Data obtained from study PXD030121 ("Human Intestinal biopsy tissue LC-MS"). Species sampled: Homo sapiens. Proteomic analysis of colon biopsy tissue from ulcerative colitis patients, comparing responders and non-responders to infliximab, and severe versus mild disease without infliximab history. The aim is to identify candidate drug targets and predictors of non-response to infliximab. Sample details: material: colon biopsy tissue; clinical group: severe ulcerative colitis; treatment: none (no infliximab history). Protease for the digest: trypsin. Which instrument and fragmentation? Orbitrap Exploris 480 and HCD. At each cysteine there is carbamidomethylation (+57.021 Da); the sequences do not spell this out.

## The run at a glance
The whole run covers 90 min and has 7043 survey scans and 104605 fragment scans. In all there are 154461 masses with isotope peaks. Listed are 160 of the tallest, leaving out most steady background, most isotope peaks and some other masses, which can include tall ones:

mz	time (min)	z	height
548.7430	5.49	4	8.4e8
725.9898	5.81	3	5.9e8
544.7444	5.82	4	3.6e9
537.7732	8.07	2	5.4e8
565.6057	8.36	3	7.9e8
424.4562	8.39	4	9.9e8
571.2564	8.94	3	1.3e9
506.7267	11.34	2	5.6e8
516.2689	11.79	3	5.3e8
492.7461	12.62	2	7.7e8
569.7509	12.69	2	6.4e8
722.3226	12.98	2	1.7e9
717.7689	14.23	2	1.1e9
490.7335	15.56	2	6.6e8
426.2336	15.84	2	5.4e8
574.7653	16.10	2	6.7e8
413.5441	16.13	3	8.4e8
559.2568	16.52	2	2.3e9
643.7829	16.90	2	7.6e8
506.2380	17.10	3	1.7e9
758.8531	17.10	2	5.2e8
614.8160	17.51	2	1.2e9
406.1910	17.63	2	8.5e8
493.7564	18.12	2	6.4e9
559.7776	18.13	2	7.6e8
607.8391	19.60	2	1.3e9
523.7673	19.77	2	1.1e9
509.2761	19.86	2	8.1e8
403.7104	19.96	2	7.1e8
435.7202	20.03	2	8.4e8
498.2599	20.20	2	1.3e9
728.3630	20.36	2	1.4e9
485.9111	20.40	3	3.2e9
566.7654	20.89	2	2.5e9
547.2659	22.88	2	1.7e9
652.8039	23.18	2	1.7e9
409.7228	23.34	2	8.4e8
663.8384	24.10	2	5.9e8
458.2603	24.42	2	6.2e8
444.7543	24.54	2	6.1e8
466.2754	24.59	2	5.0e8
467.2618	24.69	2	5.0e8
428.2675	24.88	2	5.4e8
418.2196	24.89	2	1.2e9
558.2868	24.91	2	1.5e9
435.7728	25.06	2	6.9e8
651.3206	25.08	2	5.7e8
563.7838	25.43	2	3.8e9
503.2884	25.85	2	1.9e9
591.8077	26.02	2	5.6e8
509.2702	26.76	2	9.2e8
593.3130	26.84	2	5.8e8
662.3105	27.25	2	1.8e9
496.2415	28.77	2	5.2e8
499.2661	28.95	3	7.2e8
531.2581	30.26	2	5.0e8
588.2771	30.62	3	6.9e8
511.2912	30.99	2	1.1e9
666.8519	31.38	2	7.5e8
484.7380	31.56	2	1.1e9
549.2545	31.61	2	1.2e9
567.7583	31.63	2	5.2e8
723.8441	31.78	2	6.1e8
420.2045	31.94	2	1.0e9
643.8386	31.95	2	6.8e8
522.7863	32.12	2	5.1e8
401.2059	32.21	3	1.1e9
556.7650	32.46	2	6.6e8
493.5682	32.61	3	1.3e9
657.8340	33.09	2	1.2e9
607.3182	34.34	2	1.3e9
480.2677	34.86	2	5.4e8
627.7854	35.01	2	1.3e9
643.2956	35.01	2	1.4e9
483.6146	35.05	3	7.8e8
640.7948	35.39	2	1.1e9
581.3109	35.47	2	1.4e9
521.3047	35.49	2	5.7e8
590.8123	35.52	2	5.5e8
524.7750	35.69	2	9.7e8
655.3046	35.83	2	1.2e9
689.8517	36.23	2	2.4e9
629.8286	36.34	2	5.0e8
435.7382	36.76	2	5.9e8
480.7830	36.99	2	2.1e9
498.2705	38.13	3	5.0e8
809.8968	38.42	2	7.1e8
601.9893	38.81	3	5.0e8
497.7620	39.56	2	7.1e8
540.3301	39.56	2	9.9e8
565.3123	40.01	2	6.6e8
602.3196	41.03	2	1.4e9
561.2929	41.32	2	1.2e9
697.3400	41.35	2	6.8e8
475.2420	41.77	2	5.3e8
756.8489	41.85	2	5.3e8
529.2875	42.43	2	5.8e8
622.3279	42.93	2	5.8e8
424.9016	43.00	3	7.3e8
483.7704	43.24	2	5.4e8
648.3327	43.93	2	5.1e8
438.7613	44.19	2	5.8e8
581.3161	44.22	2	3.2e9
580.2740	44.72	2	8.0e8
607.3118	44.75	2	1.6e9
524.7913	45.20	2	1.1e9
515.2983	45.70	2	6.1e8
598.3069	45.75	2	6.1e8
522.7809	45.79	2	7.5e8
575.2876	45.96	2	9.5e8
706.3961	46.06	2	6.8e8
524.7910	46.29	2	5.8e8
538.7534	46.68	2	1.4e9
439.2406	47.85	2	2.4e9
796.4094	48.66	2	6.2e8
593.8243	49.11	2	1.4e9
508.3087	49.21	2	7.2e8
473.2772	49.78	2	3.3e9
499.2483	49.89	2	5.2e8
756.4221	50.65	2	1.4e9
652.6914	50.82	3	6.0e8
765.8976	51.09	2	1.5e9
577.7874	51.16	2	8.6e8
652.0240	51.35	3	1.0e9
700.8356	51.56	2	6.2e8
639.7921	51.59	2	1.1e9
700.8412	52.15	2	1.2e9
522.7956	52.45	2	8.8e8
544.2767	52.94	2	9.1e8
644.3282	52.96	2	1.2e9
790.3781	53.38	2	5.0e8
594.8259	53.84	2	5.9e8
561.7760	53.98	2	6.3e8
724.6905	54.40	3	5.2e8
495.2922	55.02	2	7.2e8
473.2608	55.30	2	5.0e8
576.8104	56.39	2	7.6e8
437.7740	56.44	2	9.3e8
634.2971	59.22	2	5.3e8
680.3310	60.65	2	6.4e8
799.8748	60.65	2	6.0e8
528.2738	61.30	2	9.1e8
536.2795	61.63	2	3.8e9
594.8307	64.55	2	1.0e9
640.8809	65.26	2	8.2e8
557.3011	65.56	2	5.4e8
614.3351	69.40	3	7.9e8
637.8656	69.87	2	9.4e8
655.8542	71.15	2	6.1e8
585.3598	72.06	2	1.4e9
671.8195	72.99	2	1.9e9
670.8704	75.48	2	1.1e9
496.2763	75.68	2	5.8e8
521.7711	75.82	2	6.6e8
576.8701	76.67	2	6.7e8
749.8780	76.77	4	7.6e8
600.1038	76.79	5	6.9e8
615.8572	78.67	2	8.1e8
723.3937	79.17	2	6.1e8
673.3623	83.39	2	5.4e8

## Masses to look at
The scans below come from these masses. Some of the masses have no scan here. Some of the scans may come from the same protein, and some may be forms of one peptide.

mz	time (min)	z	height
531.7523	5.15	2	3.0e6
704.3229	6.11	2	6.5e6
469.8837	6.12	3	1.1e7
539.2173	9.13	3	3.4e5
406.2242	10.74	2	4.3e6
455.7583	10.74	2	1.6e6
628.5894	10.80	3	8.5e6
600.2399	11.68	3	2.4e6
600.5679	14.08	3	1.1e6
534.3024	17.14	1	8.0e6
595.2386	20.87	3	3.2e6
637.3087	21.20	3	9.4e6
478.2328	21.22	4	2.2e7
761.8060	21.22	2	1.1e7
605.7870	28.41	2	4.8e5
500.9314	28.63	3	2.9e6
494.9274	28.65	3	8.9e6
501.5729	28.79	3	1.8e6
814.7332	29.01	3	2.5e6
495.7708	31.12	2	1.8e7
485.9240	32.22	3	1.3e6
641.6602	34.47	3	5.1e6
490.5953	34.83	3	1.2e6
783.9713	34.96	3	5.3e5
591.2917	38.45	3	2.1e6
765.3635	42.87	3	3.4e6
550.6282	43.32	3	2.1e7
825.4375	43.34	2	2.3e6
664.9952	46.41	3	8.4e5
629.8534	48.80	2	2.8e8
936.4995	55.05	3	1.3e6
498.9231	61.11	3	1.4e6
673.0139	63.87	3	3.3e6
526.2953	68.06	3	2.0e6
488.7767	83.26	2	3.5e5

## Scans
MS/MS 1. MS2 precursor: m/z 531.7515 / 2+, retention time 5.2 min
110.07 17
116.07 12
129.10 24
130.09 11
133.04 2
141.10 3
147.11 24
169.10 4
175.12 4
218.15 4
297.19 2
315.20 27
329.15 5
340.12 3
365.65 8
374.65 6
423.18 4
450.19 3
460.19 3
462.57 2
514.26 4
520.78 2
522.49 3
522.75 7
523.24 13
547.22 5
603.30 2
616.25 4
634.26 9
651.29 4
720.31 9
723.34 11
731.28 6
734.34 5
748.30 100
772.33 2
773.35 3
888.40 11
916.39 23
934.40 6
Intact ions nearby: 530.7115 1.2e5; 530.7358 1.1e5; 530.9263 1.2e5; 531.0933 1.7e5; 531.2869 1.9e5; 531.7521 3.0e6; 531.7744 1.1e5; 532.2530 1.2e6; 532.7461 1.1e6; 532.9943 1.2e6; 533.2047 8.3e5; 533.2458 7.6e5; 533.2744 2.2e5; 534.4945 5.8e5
Peaks accounted for:
147.11  y1 +K
218.15  y2 +A
315.20  y3 +P
734.34  y7
329.15  b3 +RGD
460.19  b4 +M
547.22  b5 +S
634.26  b6 +S
748.30  b7 +N
374.65  b7++
423.18  b8++ +P
916.39  b9 +A
129.10  y1-H2O
130.09  y1-NH3
297.19  y3-H2O
616.25  b6-H2O
731.28  b7-NH3
365.65  b7-H2O++
450.19  b9-NH3++
720.31  a7
888.40  a9
522.75  precursor-H2O++
523.24  precursor-NH3++
141.10  int(PA-CO)
169.10  int(PA)
Best hit: RGDMSSNPAK - 99%

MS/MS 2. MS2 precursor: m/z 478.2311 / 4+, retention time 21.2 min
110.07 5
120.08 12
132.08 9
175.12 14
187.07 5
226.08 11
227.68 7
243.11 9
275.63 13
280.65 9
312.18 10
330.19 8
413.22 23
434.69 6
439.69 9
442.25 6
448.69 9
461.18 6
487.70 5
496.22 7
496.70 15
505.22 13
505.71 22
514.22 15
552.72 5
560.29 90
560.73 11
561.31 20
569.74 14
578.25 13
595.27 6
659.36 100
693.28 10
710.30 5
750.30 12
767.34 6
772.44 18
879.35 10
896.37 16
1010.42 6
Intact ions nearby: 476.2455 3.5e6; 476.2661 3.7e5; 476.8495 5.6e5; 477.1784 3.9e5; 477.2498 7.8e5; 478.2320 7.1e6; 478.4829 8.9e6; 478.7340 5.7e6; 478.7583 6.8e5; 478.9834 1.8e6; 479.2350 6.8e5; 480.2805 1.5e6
Peaks accounted for:
175.12  y1 +R
312.18  y2 +H
413.22  y3 +T
560.29  y4 +F
280.65  y4++
659.36  y5 +V
330.19  y5++
772.44  y6 +I
496.22  b4
595.27  b5 +V
710.30  b6 +D
767.34  b7 +G
896.37  b8 +E
448.69  b8++
1010.42  b9 +N
505.71  b9++
569.74  b10++ +Q
442.25  y7-NH3++
578.25  b5-NH3
693.28  b6-NH3
750.30  b7-NH3
879.35  b8-NH3
439.69  b8-H2O++
496.70  b9-H2O++
560.73  b10-H2O++
187.07  int(GE)
243.11  int(NQ)
110.07  imm(H)
120.08  imm(F)
Best hit: QEHTVDGENQIVFTHR - 99%

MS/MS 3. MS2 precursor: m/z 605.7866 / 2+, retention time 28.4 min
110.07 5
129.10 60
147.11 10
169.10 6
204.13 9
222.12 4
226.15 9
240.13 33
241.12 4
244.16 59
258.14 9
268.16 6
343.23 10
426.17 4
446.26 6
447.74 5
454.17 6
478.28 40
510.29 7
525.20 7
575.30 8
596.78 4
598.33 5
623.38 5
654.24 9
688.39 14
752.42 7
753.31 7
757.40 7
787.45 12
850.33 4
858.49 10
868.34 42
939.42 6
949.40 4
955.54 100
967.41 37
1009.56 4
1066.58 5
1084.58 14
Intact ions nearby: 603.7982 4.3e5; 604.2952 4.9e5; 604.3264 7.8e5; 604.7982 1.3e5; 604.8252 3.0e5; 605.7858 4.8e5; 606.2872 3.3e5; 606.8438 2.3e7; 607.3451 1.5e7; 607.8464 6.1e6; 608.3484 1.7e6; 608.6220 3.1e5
Peaks accounted for:
147.11  y1 +K
244.16  y2 +P
343.23  y3 +V
757.40  y7
447.74  y8++ +H
454.17  b5
525.20  b6 +A
654.24  b7 +E
753.31  b8 +V
868.34  b9 +D
967.41  b10 +V
129.10  y1-H2O
226.15  y2-H2O
850.33  b9-H2O
949.40  b10-H2O
426.17  a5
939.42  a10
596.78  precursor-H2O++
110.07  imm(H)
Best hit: SGGDHAEVDVPK - 99%

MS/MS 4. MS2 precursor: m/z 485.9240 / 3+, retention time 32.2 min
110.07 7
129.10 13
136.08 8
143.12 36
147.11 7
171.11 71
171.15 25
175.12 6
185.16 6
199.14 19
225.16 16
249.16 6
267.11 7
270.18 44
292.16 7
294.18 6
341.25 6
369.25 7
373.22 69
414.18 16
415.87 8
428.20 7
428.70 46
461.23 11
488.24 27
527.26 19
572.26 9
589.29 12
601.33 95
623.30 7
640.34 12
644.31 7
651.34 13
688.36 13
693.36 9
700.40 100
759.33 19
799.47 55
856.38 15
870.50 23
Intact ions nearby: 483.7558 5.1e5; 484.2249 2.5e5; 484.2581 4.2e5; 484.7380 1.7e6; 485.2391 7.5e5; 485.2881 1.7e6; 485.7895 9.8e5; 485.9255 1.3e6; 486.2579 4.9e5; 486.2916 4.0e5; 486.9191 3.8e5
Peaks accounted for:
147.11  y1 +K
461.23  y4 +EAN
589.29  y5 +Q
688.36  y6 +V
267.11  b2 +EH
414.18  b3 +F
527.26  b4 +I
640.34  b5 +I
129.10  y1-H2O
572.26  y5-NH3
110.07  imm(H)
Best hit: EHFIIQVQEANK - 90%

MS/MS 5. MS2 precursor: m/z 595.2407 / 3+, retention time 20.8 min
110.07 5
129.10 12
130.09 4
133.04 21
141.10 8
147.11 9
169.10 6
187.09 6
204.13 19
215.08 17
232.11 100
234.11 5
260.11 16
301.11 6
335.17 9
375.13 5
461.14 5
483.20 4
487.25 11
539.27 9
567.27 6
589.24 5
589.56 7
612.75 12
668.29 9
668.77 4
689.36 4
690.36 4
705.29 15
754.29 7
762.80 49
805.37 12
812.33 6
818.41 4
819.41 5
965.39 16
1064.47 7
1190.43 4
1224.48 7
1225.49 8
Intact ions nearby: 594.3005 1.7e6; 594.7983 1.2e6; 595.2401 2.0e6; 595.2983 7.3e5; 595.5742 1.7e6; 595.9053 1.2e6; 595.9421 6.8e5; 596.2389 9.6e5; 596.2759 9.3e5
Peaks accounted for:
147.11  y1 +K
204.13  y2 +G
335.17  y3 +M
539.27  y5 +GF
805.37  y7 +HE
965.39  y8 +C
483.20  y8++
1064.47  y9 +V
1224.48  y10 +C
612.75  y10++
705.29  y12++ +GQ
762.80  y13++ +N(+0.98)
812.33  y14++ +V
260.11  b2 +CV
375.13  b3 +N(+0.98)
129.10  y1-H2O
130.09  y1-NH3
754.29  y13-NH3++
133.04  a1
232.11  a2
589.24  precursor-H2O+++
589.56  precursor-NH3+++
301.11  int(N(+0.98)GQ)
461.14  int(N(+0.98)GQC)
110.07  imm(H)
1225.49  y10 isotope
Best hit: CVN(+0.98)GQCVCHEGFMGK - 99%

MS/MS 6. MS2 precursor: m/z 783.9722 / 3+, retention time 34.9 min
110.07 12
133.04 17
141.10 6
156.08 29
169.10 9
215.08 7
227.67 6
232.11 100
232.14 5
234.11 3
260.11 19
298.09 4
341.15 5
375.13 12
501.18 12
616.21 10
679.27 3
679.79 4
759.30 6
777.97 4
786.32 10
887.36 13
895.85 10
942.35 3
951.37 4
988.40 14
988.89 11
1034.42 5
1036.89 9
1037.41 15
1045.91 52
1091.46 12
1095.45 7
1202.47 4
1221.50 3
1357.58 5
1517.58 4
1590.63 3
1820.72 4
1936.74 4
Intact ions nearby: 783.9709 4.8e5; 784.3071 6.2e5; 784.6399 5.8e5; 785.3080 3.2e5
Peaks accounted for:
156.08  y1 +H
341.15  y3 +GQ
501.18  y4 +C
616.21  y5 +D
786.32  y7 +GL
887.36  y8 +T
1034.42  y9 +F
1091.46  y10 +G
1357.58  y12 +HE
679.27  y12++
1517.58  y13 +C
759.30  y13++
895.85  y15++ +CI
988.40  y17++ +GQ
1045.91  y18++ +D
1095.45  y19++ +V
260.11  b2 +CV
375.13  b3 +D
1202.47  y11-H2O
951.37  y16-NH3++
1036.89  y18-H2O++
1037.41  y18-NH3++
133.04  a1
232.11  a2
777.97  precursor-H2O+++
298.09  int(CH)
110.07  imm(H)
Best hit: CVDGQCICHEGFTGLDCGQH - 99%

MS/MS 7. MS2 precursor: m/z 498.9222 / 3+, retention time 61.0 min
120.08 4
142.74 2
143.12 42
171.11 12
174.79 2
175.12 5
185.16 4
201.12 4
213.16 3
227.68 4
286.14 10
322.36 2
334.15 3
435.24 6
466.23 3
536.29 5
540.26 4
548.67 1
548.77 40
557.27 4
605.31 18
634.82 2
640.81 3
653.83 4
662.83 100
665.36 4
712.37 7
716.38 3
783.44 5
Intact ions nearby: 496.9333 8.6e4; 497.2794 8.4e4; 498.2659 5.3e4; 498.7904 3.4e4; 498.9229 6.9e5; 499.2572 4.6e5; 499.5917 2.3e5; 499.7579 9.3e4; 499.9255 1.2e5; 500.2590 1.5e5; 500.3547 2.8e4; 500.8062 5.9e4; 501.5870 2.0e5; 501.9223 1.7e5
Peaks accounted for:
175.12  y1 +R
435.24  y3 +PY
536.29  y4 +T
548.77  y10++
605.31  y11++ +I
662.83  y12++ +D
712.37  y13++ +V
171.11  b2 +AV
286.14  b3 +D
540.26  y10-NH3++
653.83  y12-H2O++
143.12  a2
Best hit: AVDIPGLEAATPYR and a sodium ion in place of a proton (+21.982 Da), position not fixed by the fragments - 90%

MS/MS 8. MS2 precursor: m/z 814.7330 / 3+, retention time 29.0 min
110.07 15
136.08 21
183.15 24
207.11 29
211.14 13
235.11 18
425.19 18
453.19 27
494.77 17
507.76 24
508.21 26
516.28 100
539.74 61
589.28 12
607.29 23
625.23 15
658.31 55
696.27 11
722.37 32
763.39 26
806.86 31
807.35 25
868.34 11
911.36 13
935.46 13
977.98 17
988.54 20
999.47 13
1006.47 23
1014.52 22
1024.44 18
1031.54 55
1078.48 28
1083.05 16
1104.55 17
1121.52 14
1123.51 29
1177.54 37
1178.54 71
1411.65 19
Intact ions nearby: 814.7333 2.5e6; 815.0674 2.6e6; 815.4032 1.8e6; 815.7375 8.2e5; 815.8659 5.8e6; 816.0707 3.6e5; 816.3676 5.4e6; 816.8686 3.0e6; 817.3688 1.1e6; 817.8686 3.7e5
Peaks accounted for:
763.39  y7
1031.54  y9 +PK(+43.01)
516.28  y9++
999.47  y19++
1104.55  y21++ +PI
235.11  b2 +YA
1411.65  b14
1014.52  y9-NH3
507.76  y9-NH3++
207.11  a2
110.07  imm(H)
136.08  imm(Y)
Best hit: YAPISGGDHAEVDVPK(+43.01)SQQATTK - 40%

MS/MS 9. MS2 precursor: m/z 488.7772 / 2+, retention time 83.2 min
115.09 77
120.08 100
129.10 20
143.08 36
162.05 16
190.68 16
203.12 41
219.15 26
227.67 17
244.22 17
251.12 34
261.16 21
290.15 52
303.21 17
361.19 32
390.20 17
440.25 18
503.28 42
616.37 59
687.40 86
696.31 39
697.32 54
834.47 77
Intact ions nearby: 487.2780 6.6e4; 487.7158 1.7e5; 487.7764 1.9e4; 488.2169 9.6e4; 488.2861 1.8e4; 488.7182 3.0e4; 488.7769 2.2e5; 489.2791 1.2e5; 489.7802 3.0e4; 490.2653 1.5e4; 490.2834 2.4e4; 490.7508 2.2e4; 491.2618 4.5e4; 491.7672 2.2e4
Peaks accounted for:
261.16  y2 +NK
390.20  y3 +E
503.28  y4 +L
616.37  y5 +I
687.40  y6 +A
834.47  y7 +F
143.08  b1 +(+43.01)-V
290.15  b2 +F
361.19  b3 +A
129.10  y1-H2O
115.09  a1
120.08  imm(F)
Best hit: (+43.01)-VFAILENK - 85%

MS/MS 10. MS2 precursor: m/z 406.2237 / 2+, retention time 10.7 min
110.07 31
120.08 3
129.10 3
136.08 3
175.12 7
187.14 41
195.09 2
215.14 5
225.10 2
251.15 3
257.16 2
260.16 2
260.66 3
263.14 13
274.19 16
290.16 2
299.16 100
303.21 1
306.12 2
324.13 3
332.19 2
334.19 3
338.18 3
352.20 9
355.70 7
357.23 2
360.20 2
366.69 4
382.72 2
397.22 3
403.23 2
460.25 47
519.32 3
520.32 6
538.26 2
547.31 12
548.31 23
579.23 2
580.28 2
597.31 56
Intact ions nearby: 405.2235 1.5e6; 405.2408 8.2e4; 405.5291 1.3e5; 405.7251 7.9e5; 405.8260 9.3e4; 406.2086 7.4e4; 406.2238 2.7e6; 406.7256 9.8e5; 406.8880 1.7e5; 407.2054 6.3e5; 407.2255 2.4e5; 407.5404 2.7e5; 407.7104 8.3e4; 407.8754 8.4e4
Peaks accounted for:
175.12  y1 +R
274.19  y2 +V
403.23  y3 +E
460.25  y4 +G
597.31  y5 +H
299.16  y5++
355.70  y6++ +L
215.14  b2 +TL
352.20  b3 +H
538.26  b5 +GE
257.16  y2-NH3
580.28  y5-NH3
334.19  b3-H2O
187.14  a2
397.22  precursor-H2O++
195.09  int(HG)
251.15  int(LH)
306.12  int(HGE-H2O)
324.13  int(HGE)
110.07  imm(H)
Best hit: TLHGEVR - 99%

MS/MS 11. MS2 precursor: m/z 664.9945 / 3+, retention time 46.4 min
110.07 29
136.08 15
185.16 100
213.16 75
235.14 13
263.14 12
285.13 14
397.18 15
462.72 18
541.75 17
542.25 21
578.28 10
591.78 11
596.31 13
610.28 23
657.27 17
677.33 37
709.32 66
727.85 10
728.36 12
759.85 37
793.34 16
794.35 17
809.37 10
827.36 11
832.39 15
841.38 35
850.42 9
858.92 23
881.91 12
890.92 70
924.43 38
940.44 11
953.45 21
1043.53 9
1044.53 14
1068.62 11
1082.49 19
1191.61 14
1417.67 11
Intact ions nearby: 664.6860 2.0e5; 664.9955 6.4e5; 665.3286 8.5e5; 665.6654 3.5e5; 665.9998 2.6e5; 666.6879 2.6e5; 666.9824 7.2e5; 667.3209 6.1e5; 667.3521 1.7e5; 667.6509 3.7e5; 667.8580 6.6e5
Peaks accounted for:
953.45  y8
1082.49  y9 +E
541.75  y9++
610.28  y10++ +H
1417.67  y12 +PT
709.32  y12++
759.85  y13++ +T
841.38  y14++ +Y
890.92  y15++ +V
940.44  y16++ +V
213.16  b2 +LV
578.28  y10-CH4SO++
677.33  y12-CH4SO++
727.85  y13-CH4SO++
832.39  y14-H2O++
858.92  y15-CH4SO++
881.91  y15-H2O++
185.16  a2
235.14  int(VY-CO)
263.14  int(VY)
110.07  imm(H)
136.08  imm(Y)
542.25  y9++ isotope
728.36  y13-CH4SO++ isotope
Best hit: LVVYTPTHEGGLEM(+15.99)QFR - 99%

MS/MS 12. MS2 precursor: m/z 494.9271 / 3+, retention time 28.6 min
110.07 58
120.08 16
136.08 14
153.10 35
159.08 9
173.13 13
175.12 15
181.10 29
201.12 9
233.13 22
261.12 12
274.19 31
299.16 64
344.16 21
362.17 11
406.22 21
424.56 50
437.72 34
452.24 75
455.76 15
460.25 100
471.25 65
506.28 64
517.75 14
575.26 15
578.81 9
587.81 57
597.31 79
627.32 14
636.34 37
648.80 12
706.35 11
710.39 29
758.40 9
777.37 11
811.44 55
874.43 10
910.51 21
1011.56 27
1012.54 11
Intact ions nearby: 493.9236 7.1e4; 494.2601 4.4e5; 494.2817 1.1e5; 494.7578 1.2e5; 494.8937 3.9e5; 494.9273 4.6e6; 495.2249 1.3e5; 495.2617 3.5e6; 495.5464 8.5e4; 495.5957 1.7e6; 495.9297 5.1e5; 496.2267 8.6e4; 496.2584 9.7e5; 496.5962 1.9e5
Compared with scan 10, this peptide measures about 671.33 Da heavier. Shared peaks include that scan's y1, y2, y4, y5 and y5++.
Peaks accounted for:
175.12  y1 +R
274.19  y2 +V
460.25  y4 +GE
597.31  y5 +H
299.16  y5++
710.39  y6 +L
811.44  y7 +T
406.22  y7++
910.51  y8 +V
455.76  y8++
1011.56  y9 +T
506.28  y9++
587.81  y10++ +Y
636.34  y11++ +P
424.56  y11+++
452.24  y12+++ +T(-18.01)
471.25  y13+++ +G
578.81  y10-H2O++
153.10  int(T(-18.01)P-CO)
173.13  int(TV-CO)
181.10  int(T(-18.01)P)
201.12  int(TV)
233.13  int(PY-CO)
261.12  int(PY)
344.16  int(T(-18.01)PY)
362.17  int(PYT)
110.07  imm(H)
136.08  imm(Y)
Best hit: AGT(-18.01)PYTVTLHGEVR - 85%

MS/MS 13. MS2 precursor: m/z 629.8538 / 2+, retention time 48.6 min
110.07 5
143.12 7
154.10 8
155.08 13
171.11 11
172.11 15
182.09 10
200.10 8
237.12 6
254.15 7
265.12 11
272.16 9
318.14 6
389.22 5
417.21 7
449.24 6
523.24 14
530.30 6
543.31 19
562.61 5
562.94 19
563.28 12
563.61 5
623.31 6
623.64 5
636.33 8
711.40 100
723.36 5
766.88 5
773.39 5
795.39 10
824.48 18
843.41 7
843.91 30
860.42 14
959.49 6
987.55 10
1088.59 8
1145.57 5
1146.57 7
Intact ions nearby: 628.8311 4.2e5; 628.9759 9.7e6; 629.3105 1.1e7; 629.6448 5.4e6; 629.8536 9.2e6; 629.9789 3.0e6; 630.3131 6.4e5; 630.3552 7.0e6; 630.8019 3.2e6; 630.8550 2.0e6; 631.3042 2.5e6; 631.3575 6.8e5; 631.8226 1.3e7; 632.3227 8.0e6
Peaks accounted for:
543.31  y5
711.40  y7 +PA
824.48  y8 +L
987.55  y9 +Y
1088.59  y10 +T
171.11  b2 +VA
272.16  b3 +T
254.15  b3-H2O
417.21  b4-H2O
530.30  b5-H2O
143.12  a2
237.12  int(TY-CO)
265.12  int(TY)
449.24  int(ATYL)
Best hit: VATYLPAPEGLK - 90%

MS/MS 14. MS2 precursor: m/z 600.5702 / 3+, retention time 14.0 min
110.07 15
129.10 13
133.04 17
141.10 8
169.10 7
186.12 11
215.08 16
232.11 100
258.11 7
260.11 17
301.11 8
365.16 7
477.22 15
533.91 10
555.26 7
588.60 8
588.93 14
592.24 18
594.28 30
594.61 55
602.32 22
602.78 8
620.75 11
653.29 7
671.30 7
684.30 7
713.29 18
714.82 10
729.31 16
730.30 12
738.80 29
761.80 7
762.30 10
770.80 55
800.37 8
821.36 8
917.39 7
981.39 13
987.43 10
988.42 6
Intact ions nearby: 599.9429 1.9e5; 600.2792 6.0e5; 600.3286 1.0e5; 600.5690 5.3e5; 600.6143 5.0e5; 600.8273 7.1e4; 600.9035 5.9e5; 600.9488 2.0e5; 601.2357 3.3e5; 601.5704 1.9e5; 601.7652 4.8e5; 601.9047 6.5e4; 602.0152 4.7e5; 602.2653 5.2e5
Against scan 5, this peptide measures about 15.99 Da heavier. Shared peaks include scan 5's b2. Shifted by that mass, divided by the ion's charge: scan 5's y5 to 555.26, y7 to 821.36, y8 to 981.39, y10++ to 620.75, y12++ to 713.29.
Peaks accounted for:
555.26  y5
684.30  y6 +E
821.36  y7 +H
981.39  y8 +C
620.75  y10++ +CV
713.29  y12++ +GQ
770.80  y13++ +N(+0.98)
260.11  b2 +CV
129.10  y1-H2O
186.12  y2-H2O
917.39  y8-CH4SO
738.80  y13-CH4SO++
761.80  y13-H2O++
133.04  a1
232.11  a2
301.11  int(N(+0.98)GQ)
110.07  imm(H)
762.30  y13-H2O++ isotope
Best hit: CVN(+0.98)GQCVCHEGFM(+15.99)GK - 99%

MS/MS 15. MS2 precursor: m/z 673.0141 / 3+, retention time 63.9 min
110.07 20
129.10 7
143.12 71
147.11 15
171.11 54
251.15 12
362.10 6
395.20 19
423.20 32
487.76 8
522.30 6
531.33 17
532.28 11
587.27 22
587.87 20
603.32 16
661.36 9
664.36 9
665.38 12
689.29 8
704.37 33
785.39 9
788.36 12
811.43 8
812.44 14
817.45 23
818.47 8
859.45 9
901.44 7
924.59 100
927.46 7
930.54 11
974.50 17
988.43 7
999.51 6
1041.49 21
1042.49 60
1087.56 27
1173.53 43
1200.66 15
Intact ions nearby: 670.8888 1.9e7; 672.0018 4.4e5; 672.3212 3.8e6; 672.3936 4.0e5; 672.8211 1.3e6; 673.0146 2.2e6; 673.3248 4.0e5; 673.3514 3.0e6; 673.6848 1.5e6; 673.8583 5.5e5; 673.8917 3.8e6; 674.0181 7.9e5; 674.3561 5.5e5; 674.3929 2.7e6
Peaks accounted for:
532.28  y4
603.32  y5 +A
704.37  y6 +T
817.45  y7 +L
930.54  y8 +L
859.45  y15++
171.11  b2 +GL
988.43  b9
143.12  a2
689.29  int(PGQEYN)
Best hit: GLEPGQEYNVLLTAEK(+43.01)GR - 35%

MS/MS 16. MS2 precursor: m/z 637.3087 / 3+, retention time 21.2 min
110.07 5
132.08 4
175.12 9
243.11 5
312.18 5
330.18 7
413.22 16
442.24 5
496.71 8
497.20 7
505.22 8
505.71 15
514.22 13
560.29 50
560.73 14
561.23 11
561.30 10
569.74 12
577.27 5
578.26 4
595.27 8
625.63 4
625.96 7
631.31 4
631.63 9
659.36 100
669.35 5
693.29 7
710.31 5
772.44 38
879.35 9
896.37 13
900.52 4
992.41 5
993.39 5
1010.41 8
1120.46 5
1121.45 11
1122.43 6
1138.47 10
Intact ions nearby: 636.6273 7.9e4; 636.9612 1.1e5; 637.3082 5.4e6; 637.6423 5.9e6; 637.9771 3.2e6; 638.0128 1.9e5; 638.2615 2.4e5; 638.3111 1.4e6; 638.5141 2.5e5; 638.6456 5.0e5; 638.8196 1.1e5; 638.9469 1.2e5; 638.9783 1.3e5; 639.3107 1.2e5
The same neutral mass as scan 2, in a different charge state and at about the same time. Recurring here: scan 2's b10++, y1, y2, y3, y4, y5, y5++ and y6.
Peaks accounted for:
175.12  y1 +R
312.18  y2 +H
413.22  y3 +T
560.29  y4 +F
659.36  y5 +V
330.18  y5++
772.44  y6 +I
710.31  b6
896.37  b8 +GE
1010.41  b9 +N
505.71  b9++
1138.47  b10 +Q
569.74  b10++
442.24  y7-NH3++
577.27  b5-H2O
578.26  b5-NH3
693.29  b6-NH3
879.35  b8-NH3
992.41  b9-H2O
993.39  b9-NH3
496.71  b9-H2O++
497.20  b9-NH3++
1120.46  b10-H2O
1121.45  b10-NH3
560.73  b10-H2O++
561.23  b10-NH3++
631.31  precursor-H2O+++
631.63  precursor-NH3+++
243.11  int(NQ)
110.07  imm(H)
Best hit: QEHTVDGENQIVFTHR - 99%

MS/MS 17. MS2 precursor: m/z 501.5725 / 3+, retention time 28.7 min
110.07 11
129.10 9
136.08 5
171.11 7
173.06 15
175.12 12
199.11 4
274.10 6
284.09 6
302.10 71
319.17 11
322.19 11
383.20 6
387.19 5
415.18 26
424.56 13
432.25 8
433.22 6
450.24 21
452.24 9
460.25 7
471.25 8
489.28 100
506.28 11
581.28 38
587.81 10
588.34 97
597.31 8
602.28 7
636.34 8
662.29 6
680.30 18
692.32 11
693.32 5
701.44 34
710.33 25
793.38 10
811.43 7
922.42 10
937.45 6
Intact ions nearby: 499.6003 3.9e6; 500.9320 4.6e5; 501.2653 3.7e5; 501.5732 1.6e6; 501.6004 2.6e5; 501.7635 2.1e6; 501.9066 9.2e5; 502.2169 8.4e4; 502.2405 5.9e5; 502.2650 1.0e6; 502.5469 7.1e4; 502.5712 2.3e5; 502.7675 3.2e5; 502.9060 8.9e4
Peaks accounted for:
175.12  y1 +R
322.19  y2 +F
450.24  y3 +Q
581.28  y4 +M
710.33  y5 +E
937.45  y8 +GGL
602.28  y10++ +HE
199.11  b2 +TP
680.30  b7
793.38  b8 +L
922.42  b9 +E
433.22  y3-NH3
662.29  b7-H2O
171.11  a2
110.07  imm(H)
Best hit: TPTHEGGLEMQFR - 99%

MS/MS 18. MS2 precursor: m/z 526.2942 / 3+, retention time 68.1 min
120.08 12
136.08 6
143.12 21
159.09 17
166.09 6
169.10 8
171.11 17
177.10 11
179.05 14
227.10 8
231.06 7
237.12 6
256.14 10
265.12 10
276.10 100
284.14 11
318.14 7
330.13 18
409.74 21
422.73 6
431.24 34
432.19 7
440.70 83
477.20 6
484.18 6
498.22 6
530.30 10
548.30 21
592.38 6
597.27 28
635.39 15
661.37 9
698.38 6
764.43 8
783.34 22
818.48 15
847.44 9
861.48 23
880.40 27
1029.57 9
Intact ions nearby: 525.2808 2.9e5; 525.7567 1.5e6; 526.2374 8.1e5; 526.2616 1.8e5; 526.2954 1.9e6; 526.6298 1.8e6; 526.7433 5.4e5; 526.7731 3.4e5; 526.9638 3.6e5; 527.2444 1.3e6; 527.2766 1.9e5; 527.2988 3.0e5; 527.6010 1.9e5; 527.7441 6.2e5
Peaks accounted for:
635.39  y5
764.43  y6 +E
861.48  y7 +P
431.24  y7++
1029.57  y9 +PA
171.11  b2 +VA
422.73  y7-NH3++
530.30  b5-H2O
698.38  b7-H2O
143.12  a2
120.08  imm(F)
136.08  imm(Y)
Best hit: VATYLPAPEGLK(+43.01)FK - 20%; or VATYLPAPEGLKFK(+43.01) - 20%

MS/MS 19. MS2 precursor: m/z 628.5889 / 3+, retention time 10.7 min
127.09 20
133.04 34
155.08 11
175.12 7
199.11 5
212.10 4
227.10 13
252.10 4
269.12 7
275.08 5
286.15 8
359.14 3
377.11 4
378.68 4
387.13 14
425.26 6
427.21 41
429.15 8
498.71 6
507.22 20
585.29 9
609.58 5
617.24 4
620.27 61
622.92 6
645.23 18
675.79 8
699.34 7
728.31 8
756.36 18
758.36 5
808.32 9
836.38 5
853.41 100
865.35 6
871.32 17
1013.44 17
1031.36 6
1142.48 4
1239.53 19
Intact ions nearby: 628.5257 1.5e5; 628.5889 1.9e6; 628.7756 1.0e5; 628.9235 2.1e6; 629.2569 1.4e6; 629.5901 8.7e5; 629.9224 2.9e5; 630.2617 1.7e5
Peaks accounted for:
175.12  y1 +R
425.26  y3 +HL
585.29  y4 +C
699.34  y5 +N
756.36  y6 +G
378.68  y6++
853.41  y7 +P
427.21  y7++
1013.44  y8 +C
507.22  y8++
1142.48  y9 +E
1239.53  y10 +P
620.27  y10++
728.31  y12++ +SE
808.32  y13++ +C
865.35  y14++ +N
609.58  y15+++ +P
155.08  b2 +GP
269.12  b3 +N
429.15  b4 +C
645.23  b6 +SE
871.32  b8 +PE
1031.36  b9 +C
836.38  y7-NH3
498.71  y8-NH3++
675.79  y11-H2O++
252.10  b3-NH3
127.09  a2
622.92  precursor-NH3+++
199.11  int(EP-CO)
212.10  int(PN)
227.10  int(EP)
275.08  int(NC)
377.11  int(CSE)
387.13  int(PEC)
133.04  imm(C(cam))
Best hit: GPNCSEPECPGNCHLR - 99%

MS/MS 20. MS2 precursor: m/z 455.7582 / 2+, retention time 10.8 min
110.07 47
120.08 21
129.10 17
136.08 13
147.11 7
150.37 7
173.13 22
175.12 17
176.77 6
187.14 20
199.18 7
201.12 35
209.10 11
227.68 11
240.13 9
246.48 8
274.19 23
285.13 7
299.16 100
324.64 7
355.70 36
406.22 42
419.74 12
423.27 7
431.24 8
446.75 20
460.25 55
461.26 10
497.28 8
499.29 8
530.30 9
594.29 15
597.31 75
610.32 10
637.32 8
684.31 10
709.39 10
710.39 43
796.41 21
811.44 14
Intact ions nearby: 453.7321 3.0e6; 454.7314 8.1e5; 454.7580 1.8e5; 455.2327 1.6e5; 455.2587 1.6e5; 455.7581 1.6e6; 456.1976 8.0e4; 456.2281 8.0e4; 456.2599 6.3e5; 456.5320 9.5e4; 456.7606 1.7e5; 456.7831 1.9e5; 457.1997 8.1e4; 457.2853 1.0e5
Compared with scan 10, the neutral mass is about 99.07 Da heavier. The two peak together, so the shorter may have broken off the longer in the ion source. Recurring here: scan 10's y1, y2, y4, y5, y5++ and y6++. Moved by the same mass: that scan's b5 to 637.32 (b6 here).
Peaks accounted for:
175.12  y1 +R
274.19  y2 +V
460.25  y4 +GE
597.31  y5 +H
299.16  y5++
710.39  y6 +L
355.70  y6++
811.44  y7 +T
406.22  y7++
201.12  b2 +VT
637.32  b6
173.13  a2
446.75  precursor-H2O++
110.07  imm(H)
Best hit: VTLHGEVR - 99%

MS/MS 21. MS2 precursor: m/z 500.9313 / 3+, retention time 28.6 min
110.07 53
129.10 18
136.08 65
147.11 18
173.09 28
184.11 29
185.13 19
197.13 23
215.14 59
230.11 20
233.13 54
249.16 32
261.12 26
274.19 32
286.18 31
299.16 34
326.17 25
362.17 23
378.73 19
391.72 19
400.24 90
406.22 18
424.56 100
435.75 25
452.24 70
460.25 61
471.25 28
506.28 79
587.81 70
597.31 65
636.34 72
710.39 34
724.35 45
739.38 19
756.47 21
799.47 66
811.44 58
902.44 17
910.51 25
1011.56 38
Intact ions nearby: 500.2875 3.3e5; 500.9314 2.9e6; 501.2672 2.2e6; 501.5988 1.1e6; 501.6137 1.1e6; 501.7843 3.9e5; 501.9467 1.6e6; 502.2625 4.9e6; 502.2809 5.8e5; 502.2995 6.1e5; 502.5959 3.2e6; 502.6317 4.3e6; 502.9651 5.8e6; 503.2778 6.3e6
Relative to scan 12, the neutral mass is about 18.01 Da heavier. Shared peaks include scan 12's y7, y7++, y8, y9, y9++, y10++, y11++ and y11+++.
Peaks accounted for:
274.19  y2 +VR
460.25  y4 +GE
597.31  y5 +H
299.16  y5++
710.39  y6 +L
811.44  y7 +T
406.22  y7++
910.51  y8 +V
1011.56  y9 +T
506.28  y9++
587.81  y10++ +Y
636.34  y11++ +P
424.56  y11+++
230.11  b3 +AGT
197.13  int(TL-H2O)
215.14  int(TL)
233.13  int(PY-CO)
261.12  int(PY)
110.07  imm(H)
136.08  imm(Y)
Best hit: AGTPYTVTLHGEVR - 99%

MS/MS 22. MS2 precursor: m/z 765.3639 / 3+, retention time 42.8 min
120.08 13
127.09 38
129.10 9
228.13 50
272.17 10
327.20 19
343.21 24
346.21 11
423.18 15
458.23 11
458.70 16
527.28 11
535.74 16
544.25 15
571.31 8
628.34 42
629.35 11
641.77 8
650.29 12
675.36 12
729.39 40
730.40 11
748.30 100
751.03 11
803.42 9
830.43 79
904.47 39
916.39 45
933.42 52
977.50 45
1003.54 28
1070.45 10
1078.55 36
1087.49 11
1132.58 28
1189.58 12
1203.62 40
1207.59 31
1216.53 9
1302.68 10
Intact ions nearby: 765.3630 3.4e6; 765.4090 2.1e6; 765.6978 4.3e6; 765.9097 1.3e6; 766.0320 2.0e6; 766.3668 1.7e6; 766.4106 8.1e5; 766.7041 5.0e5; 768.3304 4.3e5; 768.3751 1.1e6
Compared with scan 1, this peptide measures about 1231.58 Da heavier. The peaks in common include that scan's b7, b8++ and b9.
Peaks accounted for:
272.17  y2 +PR
343.21  y3 +A
458.23  y4 +D
571.31  y5 +L
628.34  y6 +G
729.39  y7 +T
830.43  y8 +T
977.50  y9 +F
1078.55  y10 +T
1207.59  y11 +E
748.30  b7
423.18  b8++ +P
916.39  b9 +A
458.70  b9++
1087.49  b10 +K(+43.01)
544.25  b10++
1216.53  b11 +E
1189.58  y11-H2O
535.74  b10-NH3++
650.29  b12-H2O++
120.08  imm(F)
Best hit: RGDMSSNPAK(+43.01)ETFTTGLDAPR - 90%

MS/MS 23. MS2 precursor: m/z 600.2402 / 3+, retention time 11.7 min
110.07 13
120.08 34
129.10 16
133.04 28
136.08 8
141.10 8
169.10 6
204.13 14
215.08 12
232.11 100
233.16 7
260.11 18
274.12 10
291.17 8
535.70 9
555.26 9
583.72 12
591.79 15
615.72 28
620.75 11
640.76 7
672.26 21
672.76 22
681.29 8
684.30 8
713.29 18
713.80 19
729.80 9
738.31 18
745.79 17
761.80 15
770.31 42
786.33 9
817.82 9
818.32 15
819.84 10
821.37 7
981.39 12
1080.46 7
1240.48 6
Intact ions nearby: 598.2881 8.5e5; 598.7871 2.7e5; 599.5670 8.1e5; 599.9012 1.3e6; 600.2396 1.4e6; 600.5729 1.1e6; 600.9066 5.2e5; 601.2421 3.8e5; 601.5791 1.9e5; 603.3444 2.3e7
Relative to scan 14, this peptide measures about 0.99 Da lighter. The peaks in common include that scan's b2, y5, y6, y7, y8, y10++ and y12++. Shifted by that mass, divided by the ion's charge: that scan's y13++ to 770.31.
Peaks accounted for:
204.13  y2 +GK
555.26  y5 +GFM(+15.99)
684.30  y6 +E
821.37  y7 +H
981.39  y8 +C
1080.46  y9 +V
1240.48  y10 +C
620.75  y10++
713.29  y12++ +GQ
770.31  y13++ +N
819.84  y14++ +V
260.11  b2 +CV
818.32  b7
129.10  y1-H2O
681.29  y12-CH4SO++
738.31  y13-CH4SO++
761.80  y13-NH3++
133.04  a1
232.11  a2
110.07  imm(H)
120.08  imm(F)
Best hit: CVNGQCVCHEGFM(+15.99)GK - 99%

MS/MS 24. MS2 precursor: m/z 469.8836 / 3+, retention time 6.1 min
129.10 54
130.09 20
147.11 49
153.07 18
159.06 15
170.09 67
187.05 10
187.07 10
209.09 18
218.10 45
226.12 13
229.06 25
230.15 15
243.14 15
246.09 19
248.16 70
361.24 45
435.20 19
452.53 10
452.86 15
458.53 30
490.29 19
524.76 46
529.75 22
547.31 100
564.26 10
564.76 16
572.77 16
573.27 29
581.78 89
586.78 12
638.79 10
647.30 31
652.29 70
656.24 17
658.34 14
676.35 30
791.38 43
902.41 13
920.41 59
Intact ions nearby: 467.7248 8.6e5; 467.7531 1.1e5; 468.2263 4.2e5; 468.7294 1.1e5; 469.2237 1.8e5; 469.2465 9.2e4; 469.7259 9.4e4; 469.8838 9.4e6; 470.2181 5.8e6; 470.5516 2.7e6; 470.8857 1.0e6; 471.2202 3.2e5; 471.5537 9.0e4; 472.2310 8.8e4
Peaks accounted for:
147.11  y1 +K
248.16  y2 +T
361.24  y3 +I
490.29  y4 +E
547.31  y5 +G
676.35  y6 +E
791.38  y7 +D
920.41  y8 +E
524.76  y9++ +K
581.78  y10++ +N
647.30  y11++ +M
246.09  b2 +NM
129.10  y1-H2O
130.09  y1-NH3
230.15  y2-H2O
658.34  y6-H2O
902.41  y8-H2O
572.77  y10-H2O++
573.27  y10-NH3++
638.79  y11-NH3++
229.06  b2-NH3
218.10  a2
187.07  int(EG)
243.14  int(NK)
Best hit: NMNKEDEGEITK - 99%

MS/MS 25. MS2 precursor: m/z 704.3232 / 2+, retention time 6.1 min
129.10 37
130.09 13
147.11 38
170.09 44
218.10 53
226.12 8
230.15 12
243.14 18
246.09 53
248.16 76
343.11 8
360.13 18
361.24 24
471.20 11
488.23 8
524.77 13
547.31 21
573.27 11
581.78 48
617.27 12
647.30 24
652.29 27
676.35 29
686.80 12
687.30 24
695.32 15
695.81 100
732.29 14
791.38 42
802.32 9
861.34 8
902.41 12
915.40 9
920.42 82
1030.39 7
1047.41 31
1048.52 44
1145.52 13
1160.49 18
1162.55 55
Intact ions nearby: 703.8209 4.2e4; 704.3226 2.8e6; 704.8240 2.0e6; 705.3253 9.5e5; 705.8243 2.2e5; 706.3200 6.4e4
The same neutral mass as scan 24, at another charge and at about the same time. Shared peaks include scan 24's y3, y5, y6, y7, y8, y9++, y10++ and y11++.
Peaks accounted for:
147.11  y1 +K
248.16  y2 +T
361.24  y3 +I
547.31  y5 +GE
676.35  y6 +E
791.38  y7 +D
920.42  y8 +E
1048.52  y9 +K
524.77  y9++
1162.55  y10 +N
581.78  y10++
647.30  y11++ +M
246.09  b2 +NM
360.13  b3 +N
488.23  b4 +K
617.27  b5 +E
732.29  b6 +D
861.34  b7 +E
1047.41  b9 +GE
1160.49  b10 +I
129.10  y1-H2O
130.09  y1-NH3
230.15  y2-H2O
902.41  y8-H2O
1145.52  y10-NH3
573.27  y10-NH3++
343.11  b3-NH3
471.20  b4-NH3
218.10  a2
695.32  precursor-H2O++
695.81  precursor-NH3++
243.14  int(NK)
Best hit: NMNKEDEGEITK - 99%

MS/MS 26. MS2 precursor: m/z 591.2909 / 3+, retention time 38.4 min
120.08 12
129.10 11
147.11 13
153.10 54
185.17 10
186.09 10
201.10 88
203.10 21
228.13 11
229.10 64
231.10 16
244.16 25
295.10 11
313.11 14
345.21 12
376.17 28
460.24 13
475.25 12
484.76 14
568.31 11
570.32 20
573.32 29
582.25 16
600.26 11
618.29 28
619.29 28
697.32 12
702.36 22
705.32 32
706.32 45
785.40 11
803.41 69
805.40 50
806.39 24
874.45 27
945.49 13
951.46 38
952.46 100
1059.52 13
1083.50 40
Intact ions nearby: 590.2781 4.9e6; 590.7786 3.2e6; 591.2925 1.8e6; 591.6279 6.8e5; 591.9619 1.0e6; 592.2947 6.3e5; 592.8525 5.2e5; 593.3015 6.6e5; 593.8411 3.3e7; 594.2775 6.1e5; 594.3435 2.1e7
Peaks accounted for:
147.11  y1 +K
244.16  y2 +P
345.21  y3 +T
460.24  y4 +D
573.32  y5 +L
702.36  y6 +E
803.41  y7 +T
874.45  y8 +A
945.49  y9 +A
1059.52  y10 +N
600.26  b6
129.10  y1-H2O
785.40  y7-H2O
313.11  b3-H2O
582.25  b6-H2O
951.46  b10-H2O
568.31  int(PATINA)
Best hit: ESNPATINAATELDTPK - 99%

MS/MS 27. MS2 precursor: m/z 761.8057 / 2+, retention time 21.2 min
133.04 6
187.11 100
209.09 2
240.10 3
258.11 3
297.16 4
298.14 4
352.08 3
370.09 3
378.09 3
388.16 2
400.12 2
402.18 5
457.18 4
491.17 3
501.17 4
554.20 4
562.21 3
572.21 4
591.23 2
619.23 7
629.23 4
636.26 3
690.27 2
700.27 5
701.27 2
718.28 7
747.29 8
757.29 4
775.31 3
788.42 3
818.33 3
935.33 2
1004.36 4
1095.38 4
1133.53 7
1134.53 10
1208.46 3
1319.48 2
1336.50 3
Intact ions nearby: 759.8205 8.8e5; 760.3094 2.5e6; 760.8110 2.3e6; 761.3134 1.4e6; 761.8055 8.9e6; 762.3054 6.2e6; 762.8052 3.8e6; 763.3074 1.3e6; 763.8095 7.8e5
Peaks accounted for:
187.11  y2 +PA
258.11  b2 +EQ
718.28  b7
775.31  b8 +G
935.33  b9 +C
1095.38  b10 +C
1208.46  b11 +L
1336.50  b12 +Q
297.16  y3-H2O
298.14  y3-NH3
240.10  b2-H2O
400.12  b3-H2O
501.17  b4-H2O
572.21  b5-H2O
629.23  b6-H2O
700.27  b7-H2O
701.27  b7-NH3
757.29  b8-H2O
1319.48  b12-NH3
378.09  int(GCC)
402.18  int(CLQ)
491.17  int(GCCL)
562.21  int(CCLQ)
133.04  imm(C(cam))
Best hit: EQCTAGAGCCLQPA - 99%

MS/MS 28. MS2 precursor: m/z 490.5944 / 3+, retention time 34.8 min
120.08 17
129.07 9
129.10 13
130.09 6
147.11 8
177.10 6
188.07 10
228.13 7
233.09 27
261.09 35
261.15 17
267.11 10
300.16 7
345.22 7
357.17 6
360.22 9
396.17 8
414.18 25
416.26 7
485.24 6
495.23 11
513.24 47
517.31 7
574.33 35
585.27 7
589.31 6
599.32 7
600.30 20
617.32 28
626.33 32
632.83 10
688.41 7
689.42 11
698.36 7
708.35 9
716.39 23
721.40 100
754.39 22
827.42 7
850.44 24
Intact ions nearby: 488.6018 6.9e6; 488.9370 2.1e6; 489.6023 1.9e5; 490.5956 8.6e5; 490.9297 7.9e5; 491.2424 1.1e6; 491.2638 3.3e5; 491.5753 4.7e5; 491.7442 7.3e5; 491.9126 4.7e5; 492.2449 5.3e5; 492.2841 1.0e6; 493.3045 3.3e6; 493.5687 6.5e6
Peaks accounted for:
147.11  y1 +K
261.15  y2 +N
360.22  y3 +V
617.32  y5 +QE
716.39  y6 +V
267.11  b2 +EH
414.18  b3 +F
513.24  b4 +V
626.33  b5 +I
754.39  b6 +Q
129.10  y1-H2O
130.09  y1-NH3
599.32  y5-H2O
600.30  y5-NH3
300.16  y5-H2O++
827.42  y7-NH3
396.17  b3-H2O
495.23  b4-H2O
485.24  a4
228.13  int(QV)
357.17  int(VQE)
120.08  imm(F)
Best hit: EHFVIQVQEVNK - 99%

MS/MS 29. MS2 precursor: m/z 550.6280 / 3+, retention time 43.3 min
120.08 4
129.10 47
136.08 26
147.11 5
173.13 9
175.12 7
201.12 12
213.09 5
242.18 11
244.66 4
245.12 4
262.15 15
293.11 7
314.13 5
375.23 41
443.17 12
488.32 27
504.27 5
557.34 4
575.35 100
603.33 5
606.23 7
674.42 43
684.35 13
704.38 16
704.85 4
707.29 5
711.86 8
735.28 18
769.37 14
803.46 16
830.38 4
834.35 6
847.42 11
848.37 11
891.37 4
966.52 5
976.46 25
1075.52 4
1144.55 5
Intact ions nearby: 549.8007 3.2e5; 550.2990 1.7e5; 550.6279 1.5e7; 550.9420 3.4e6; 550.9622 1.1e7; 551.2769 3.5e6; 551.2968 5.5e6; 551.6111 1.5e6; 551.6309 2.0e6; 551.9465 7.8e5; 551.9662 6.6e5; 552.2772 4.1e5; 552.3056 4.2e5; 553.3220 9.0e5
Peaks accounted for:
175.12  y1 +R
262.15  y2 +S
375.23  y3 +I
488.32  y4 +L
244.66  y4++
575.35  y5 +S
674.42  y6 +V
803.46  y7 +E
966.52  y8 +Y
704.85  y12++
242.18  b2 +LK
684.35  b6
847.42  b7 +Y
976.46  b8 +E
1075.52  b9 +V
245.12  y2-NH3
557.34  y5-H2O
1144.55  b10-H2O
173.13  int(SL-CO)
201.12  int(SL)
213.09  int(PD)
293.11  int(EY)
314.13  int(PDT)
443.17  int(PDTE)
606.23  int(PDTEY)
735.28  int(PDTEYE)
136.08  imm(Y)
Best hit: LKPDTEYEVSLISR - 98%

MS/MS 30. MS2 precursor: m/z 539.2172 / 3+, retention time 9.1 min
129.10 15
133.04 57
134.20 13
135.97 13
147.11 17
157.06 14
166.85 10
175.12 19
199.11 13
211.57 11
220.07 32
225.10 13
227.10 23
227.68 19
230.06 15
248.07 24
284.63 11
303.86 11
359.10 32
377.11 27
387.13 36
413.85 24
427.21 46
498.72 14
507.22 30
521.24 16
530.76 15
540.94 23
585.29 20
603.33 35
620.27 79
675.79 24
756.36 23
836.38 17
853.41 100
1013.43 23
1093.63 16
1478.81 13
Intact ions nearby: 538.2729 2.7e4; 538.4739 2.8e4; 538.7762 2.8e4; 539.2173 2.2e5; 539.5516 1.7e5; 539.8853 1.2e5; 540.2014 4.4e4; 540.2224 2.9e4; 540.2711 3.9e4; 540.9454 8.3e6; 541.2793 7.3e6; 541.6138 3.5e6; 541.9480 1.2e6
Compared with scan 19, this peptide measures about 268.12 Da lighter. The peaks in common include that scan's y1, y4, y7, y7++, y8, y8++ and y10++. Moved by the same mass: that scan's b6 to 377.11 (b3 here).
Peaks accounted for:
175.12  y1 +R
585.29  y4 +CHL
853.41  y7 +PGN
427.21  y7++
1013.43  y8 +C
507.22  y8++
620.27  y10++ +PE
413.85  y10+++
248.07  b2 +CS
377.11  b3 +E
284.63  y4-NH3++
836.38  y7-NH3
675.79  y11-H2O++
230.06  b2-H2O
359.10  b3-H2O
133.04  a1
220.07  a2
199.11  int(EP-CO)
227.10  int(EP)
387.13  int(PEC)
Best hit: CSEPECPGNCHLR - 99%

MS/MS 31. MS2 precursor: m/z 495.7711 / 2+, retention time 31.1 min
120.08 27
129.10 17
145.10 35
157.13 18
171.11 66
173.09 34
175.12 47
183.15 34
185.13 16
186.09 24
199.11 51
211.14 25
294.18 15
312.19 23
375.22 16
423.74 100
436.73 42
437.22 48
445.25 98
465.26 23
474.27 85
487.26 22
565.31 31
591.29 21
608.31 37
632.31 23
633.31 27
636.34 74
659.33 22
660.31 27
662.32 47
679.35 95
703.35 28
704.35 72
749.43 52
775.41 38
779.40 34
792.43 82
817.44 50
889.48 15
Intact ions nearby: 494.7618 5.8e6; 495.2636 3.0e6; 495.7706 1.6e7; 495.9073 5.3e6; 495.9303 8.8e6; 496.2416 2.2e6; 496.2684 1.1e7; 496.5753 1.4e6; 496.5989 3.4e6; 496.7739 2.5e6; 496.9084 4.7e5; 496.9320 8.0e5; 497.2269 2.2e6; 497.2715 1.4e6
Peaks accounted for:
175.12  y1 +R
608.31  y4 +K(+43.01)FD
679.35  y5 +A
792.43  y6 +L
889.48  y7 +P
445.25  y7++
199.11  b2 +TP
312.19  b3 +L
591.29  y4-NH3
662.32  y5-NH3
775.41  y6-NH3
436.73  y7-NH3++
294.18  b3-H2O
171.11  a2
487.26  precursor-NH3++
157.13  int(LA-CO)
183.15  int(PL-CO)
185.13  int(LA)
211.14  int(PL)
120.08  imm(F)
Best hit: TPLAK(+43.01)FDR - 90%

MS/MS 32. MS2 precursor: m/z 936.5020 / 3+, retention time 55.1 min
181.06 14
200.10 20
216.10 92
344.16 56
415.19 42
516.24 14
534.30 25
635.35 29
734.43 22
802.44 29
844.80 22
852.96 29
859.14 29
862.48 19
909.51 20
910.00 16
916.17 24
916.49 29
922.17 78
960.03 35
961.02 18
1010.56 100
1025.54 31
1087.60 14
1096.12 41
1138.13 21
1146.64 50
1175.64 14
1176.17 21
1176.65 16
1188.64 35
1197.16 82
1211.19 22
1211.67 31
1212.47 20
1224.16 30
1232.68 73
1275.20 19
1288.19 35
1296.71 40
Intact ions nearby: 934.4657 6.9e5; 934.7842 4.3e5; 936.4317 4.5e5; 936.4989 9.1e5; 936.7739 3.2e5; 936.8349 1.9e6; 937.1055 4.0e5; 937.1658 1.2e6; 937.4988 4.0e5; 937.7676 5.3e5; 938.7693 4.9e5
Peaks accounted for:
802.44  y16++
852.96  y17++ +T
909.51  y18++ +L
960.03  y19++ +T
1010.56  y20++ +T
1096.12  y21++ +K(+43.01)
1146.64  y22++ +T
1197.16  y23++ +T
1232.68  y24++ +A
1296.71  y25++ +Q
216.10  b2 +SQ
344.16  b3 +Q
415.19  b4 +A
516.24  b5 +T
1087.60  y21-NH3++
1138.13  y22-NH3++
1188.64  y23-NH3++
1224.16  y24-NH3++
1288.19  y25-NH3++
200.10  int(QA)
Best hit: SQQATTK(+43.01)TTLTGLRPGTEYGIGVSAVK - 40%

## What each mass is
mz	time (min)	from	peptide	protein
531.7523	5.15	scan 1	RGDMSSNPAK	TNC
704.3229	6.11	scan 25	NMNKEDEGEITK	TNC
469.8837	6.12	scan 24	NMNKEDEGEITK	TNC
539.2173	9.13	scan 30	CSEPECPGNCHLR	TNC
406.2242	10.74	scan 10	TLHGEVR	TNC
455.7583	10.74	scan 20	VTLHGEVR	TNC
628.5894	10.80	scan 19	GPNCSEPECPGNCHLR	TNC
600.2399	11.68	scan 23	CVNGQCVCHEGFM(+15.99)GK	TNC
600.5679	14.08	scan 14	CVN(+0.98)GQCVCHEGFM(+15.99)GK	TNC
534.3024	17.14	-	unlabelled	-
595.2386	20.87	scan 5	CVN(+0.98)GQCVCHEGFMGK	TNC
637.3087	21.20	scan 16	QEHTVDGENQIVFTHR	TNC
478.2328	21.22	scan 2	QEHTVDGENQIVFTHR	TNC
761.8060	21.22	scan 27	EQCTAGAGCCLQPA	TNC
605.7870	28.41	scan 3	SGGDHAEVDVPK	TNC
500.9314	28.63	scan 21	AGTPYTVTLHGEVR	TNC
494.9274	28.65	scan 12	AGT(-18.01)PYTVTLHGEVR	TNC
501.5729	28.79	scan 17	TPTHEGGLEMQFR	TNC
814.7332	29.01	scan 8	YAPISGGDHAEVDVPK(+43.01)SQQATTK (only a guess)	TNC, if the peptide is right
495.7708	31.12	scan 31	TPLAK(+43.01)FDR	TNC
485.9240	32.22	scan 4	EHFIIQVQEANK	TNC
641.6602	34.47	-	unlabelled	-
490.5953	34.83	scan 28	EHFVIQVQEVNK	TNC
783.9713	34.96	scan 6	CVDGQCICHEGFTGLDCGQH	TNC
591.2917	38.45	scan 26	ESNPATINAATELDTPK	TNC
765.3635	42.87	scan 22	RGDMSSNPAK(+43.01)ETFTTGLDAPR	TNC
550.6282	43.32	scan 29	LKPDTEYEVSLISR	TNC
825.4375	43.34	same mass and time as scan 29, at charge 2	LKPDTEYEVSLISR	TNC
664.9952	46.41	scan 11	LVVYTPTHEGGLEM(+15.99)QFR	TNC
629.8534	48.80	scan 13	VATYLPAPEGLK	TNC
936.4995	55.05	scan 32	SQQATTK(+43.01)TTLTGLRPGTEYGIGVSAVK (only a guess)	TNC, if the peptide is right
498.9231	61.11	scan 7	AVDIPGLEAATPYR with a sodium ion in place of a proton (+21.982 Da); the site is not settled	TNC
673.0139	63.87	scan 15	GLEPGQEYNVLLTAEK(+43.01)GR (only a guess)	TNC, if the peptide is right
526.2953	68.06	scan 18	VATYLPAPEGLK(+43.01)FK (only a guess)	TNC, if the peptide is right
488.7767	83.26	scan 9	(+43.01)-VFAILENK	TNC

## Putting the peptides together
- Scans 1, 2, 3, 4, 5, 6, 7, 9, 10, 11, 12, 13, 14, 16, 17, 19, 20, 21, 22, 23, 24, 25, 26, 27, 28, 29, 30 and 31: 23 peptides of Tenascin (TNC, P24821). These scans cover residues 88-103, 138-151, 182-197, 542-556, 573-592, 653-669, 692-699, 708-719, 748-759, 863-897, 931-942, 973-989, 1007-1014, 1102-1113, 1318-1331, 1375-1386 and 1401-1414 of its 2201 residues. Scans 8, 15, 18 and 32 may belong here too.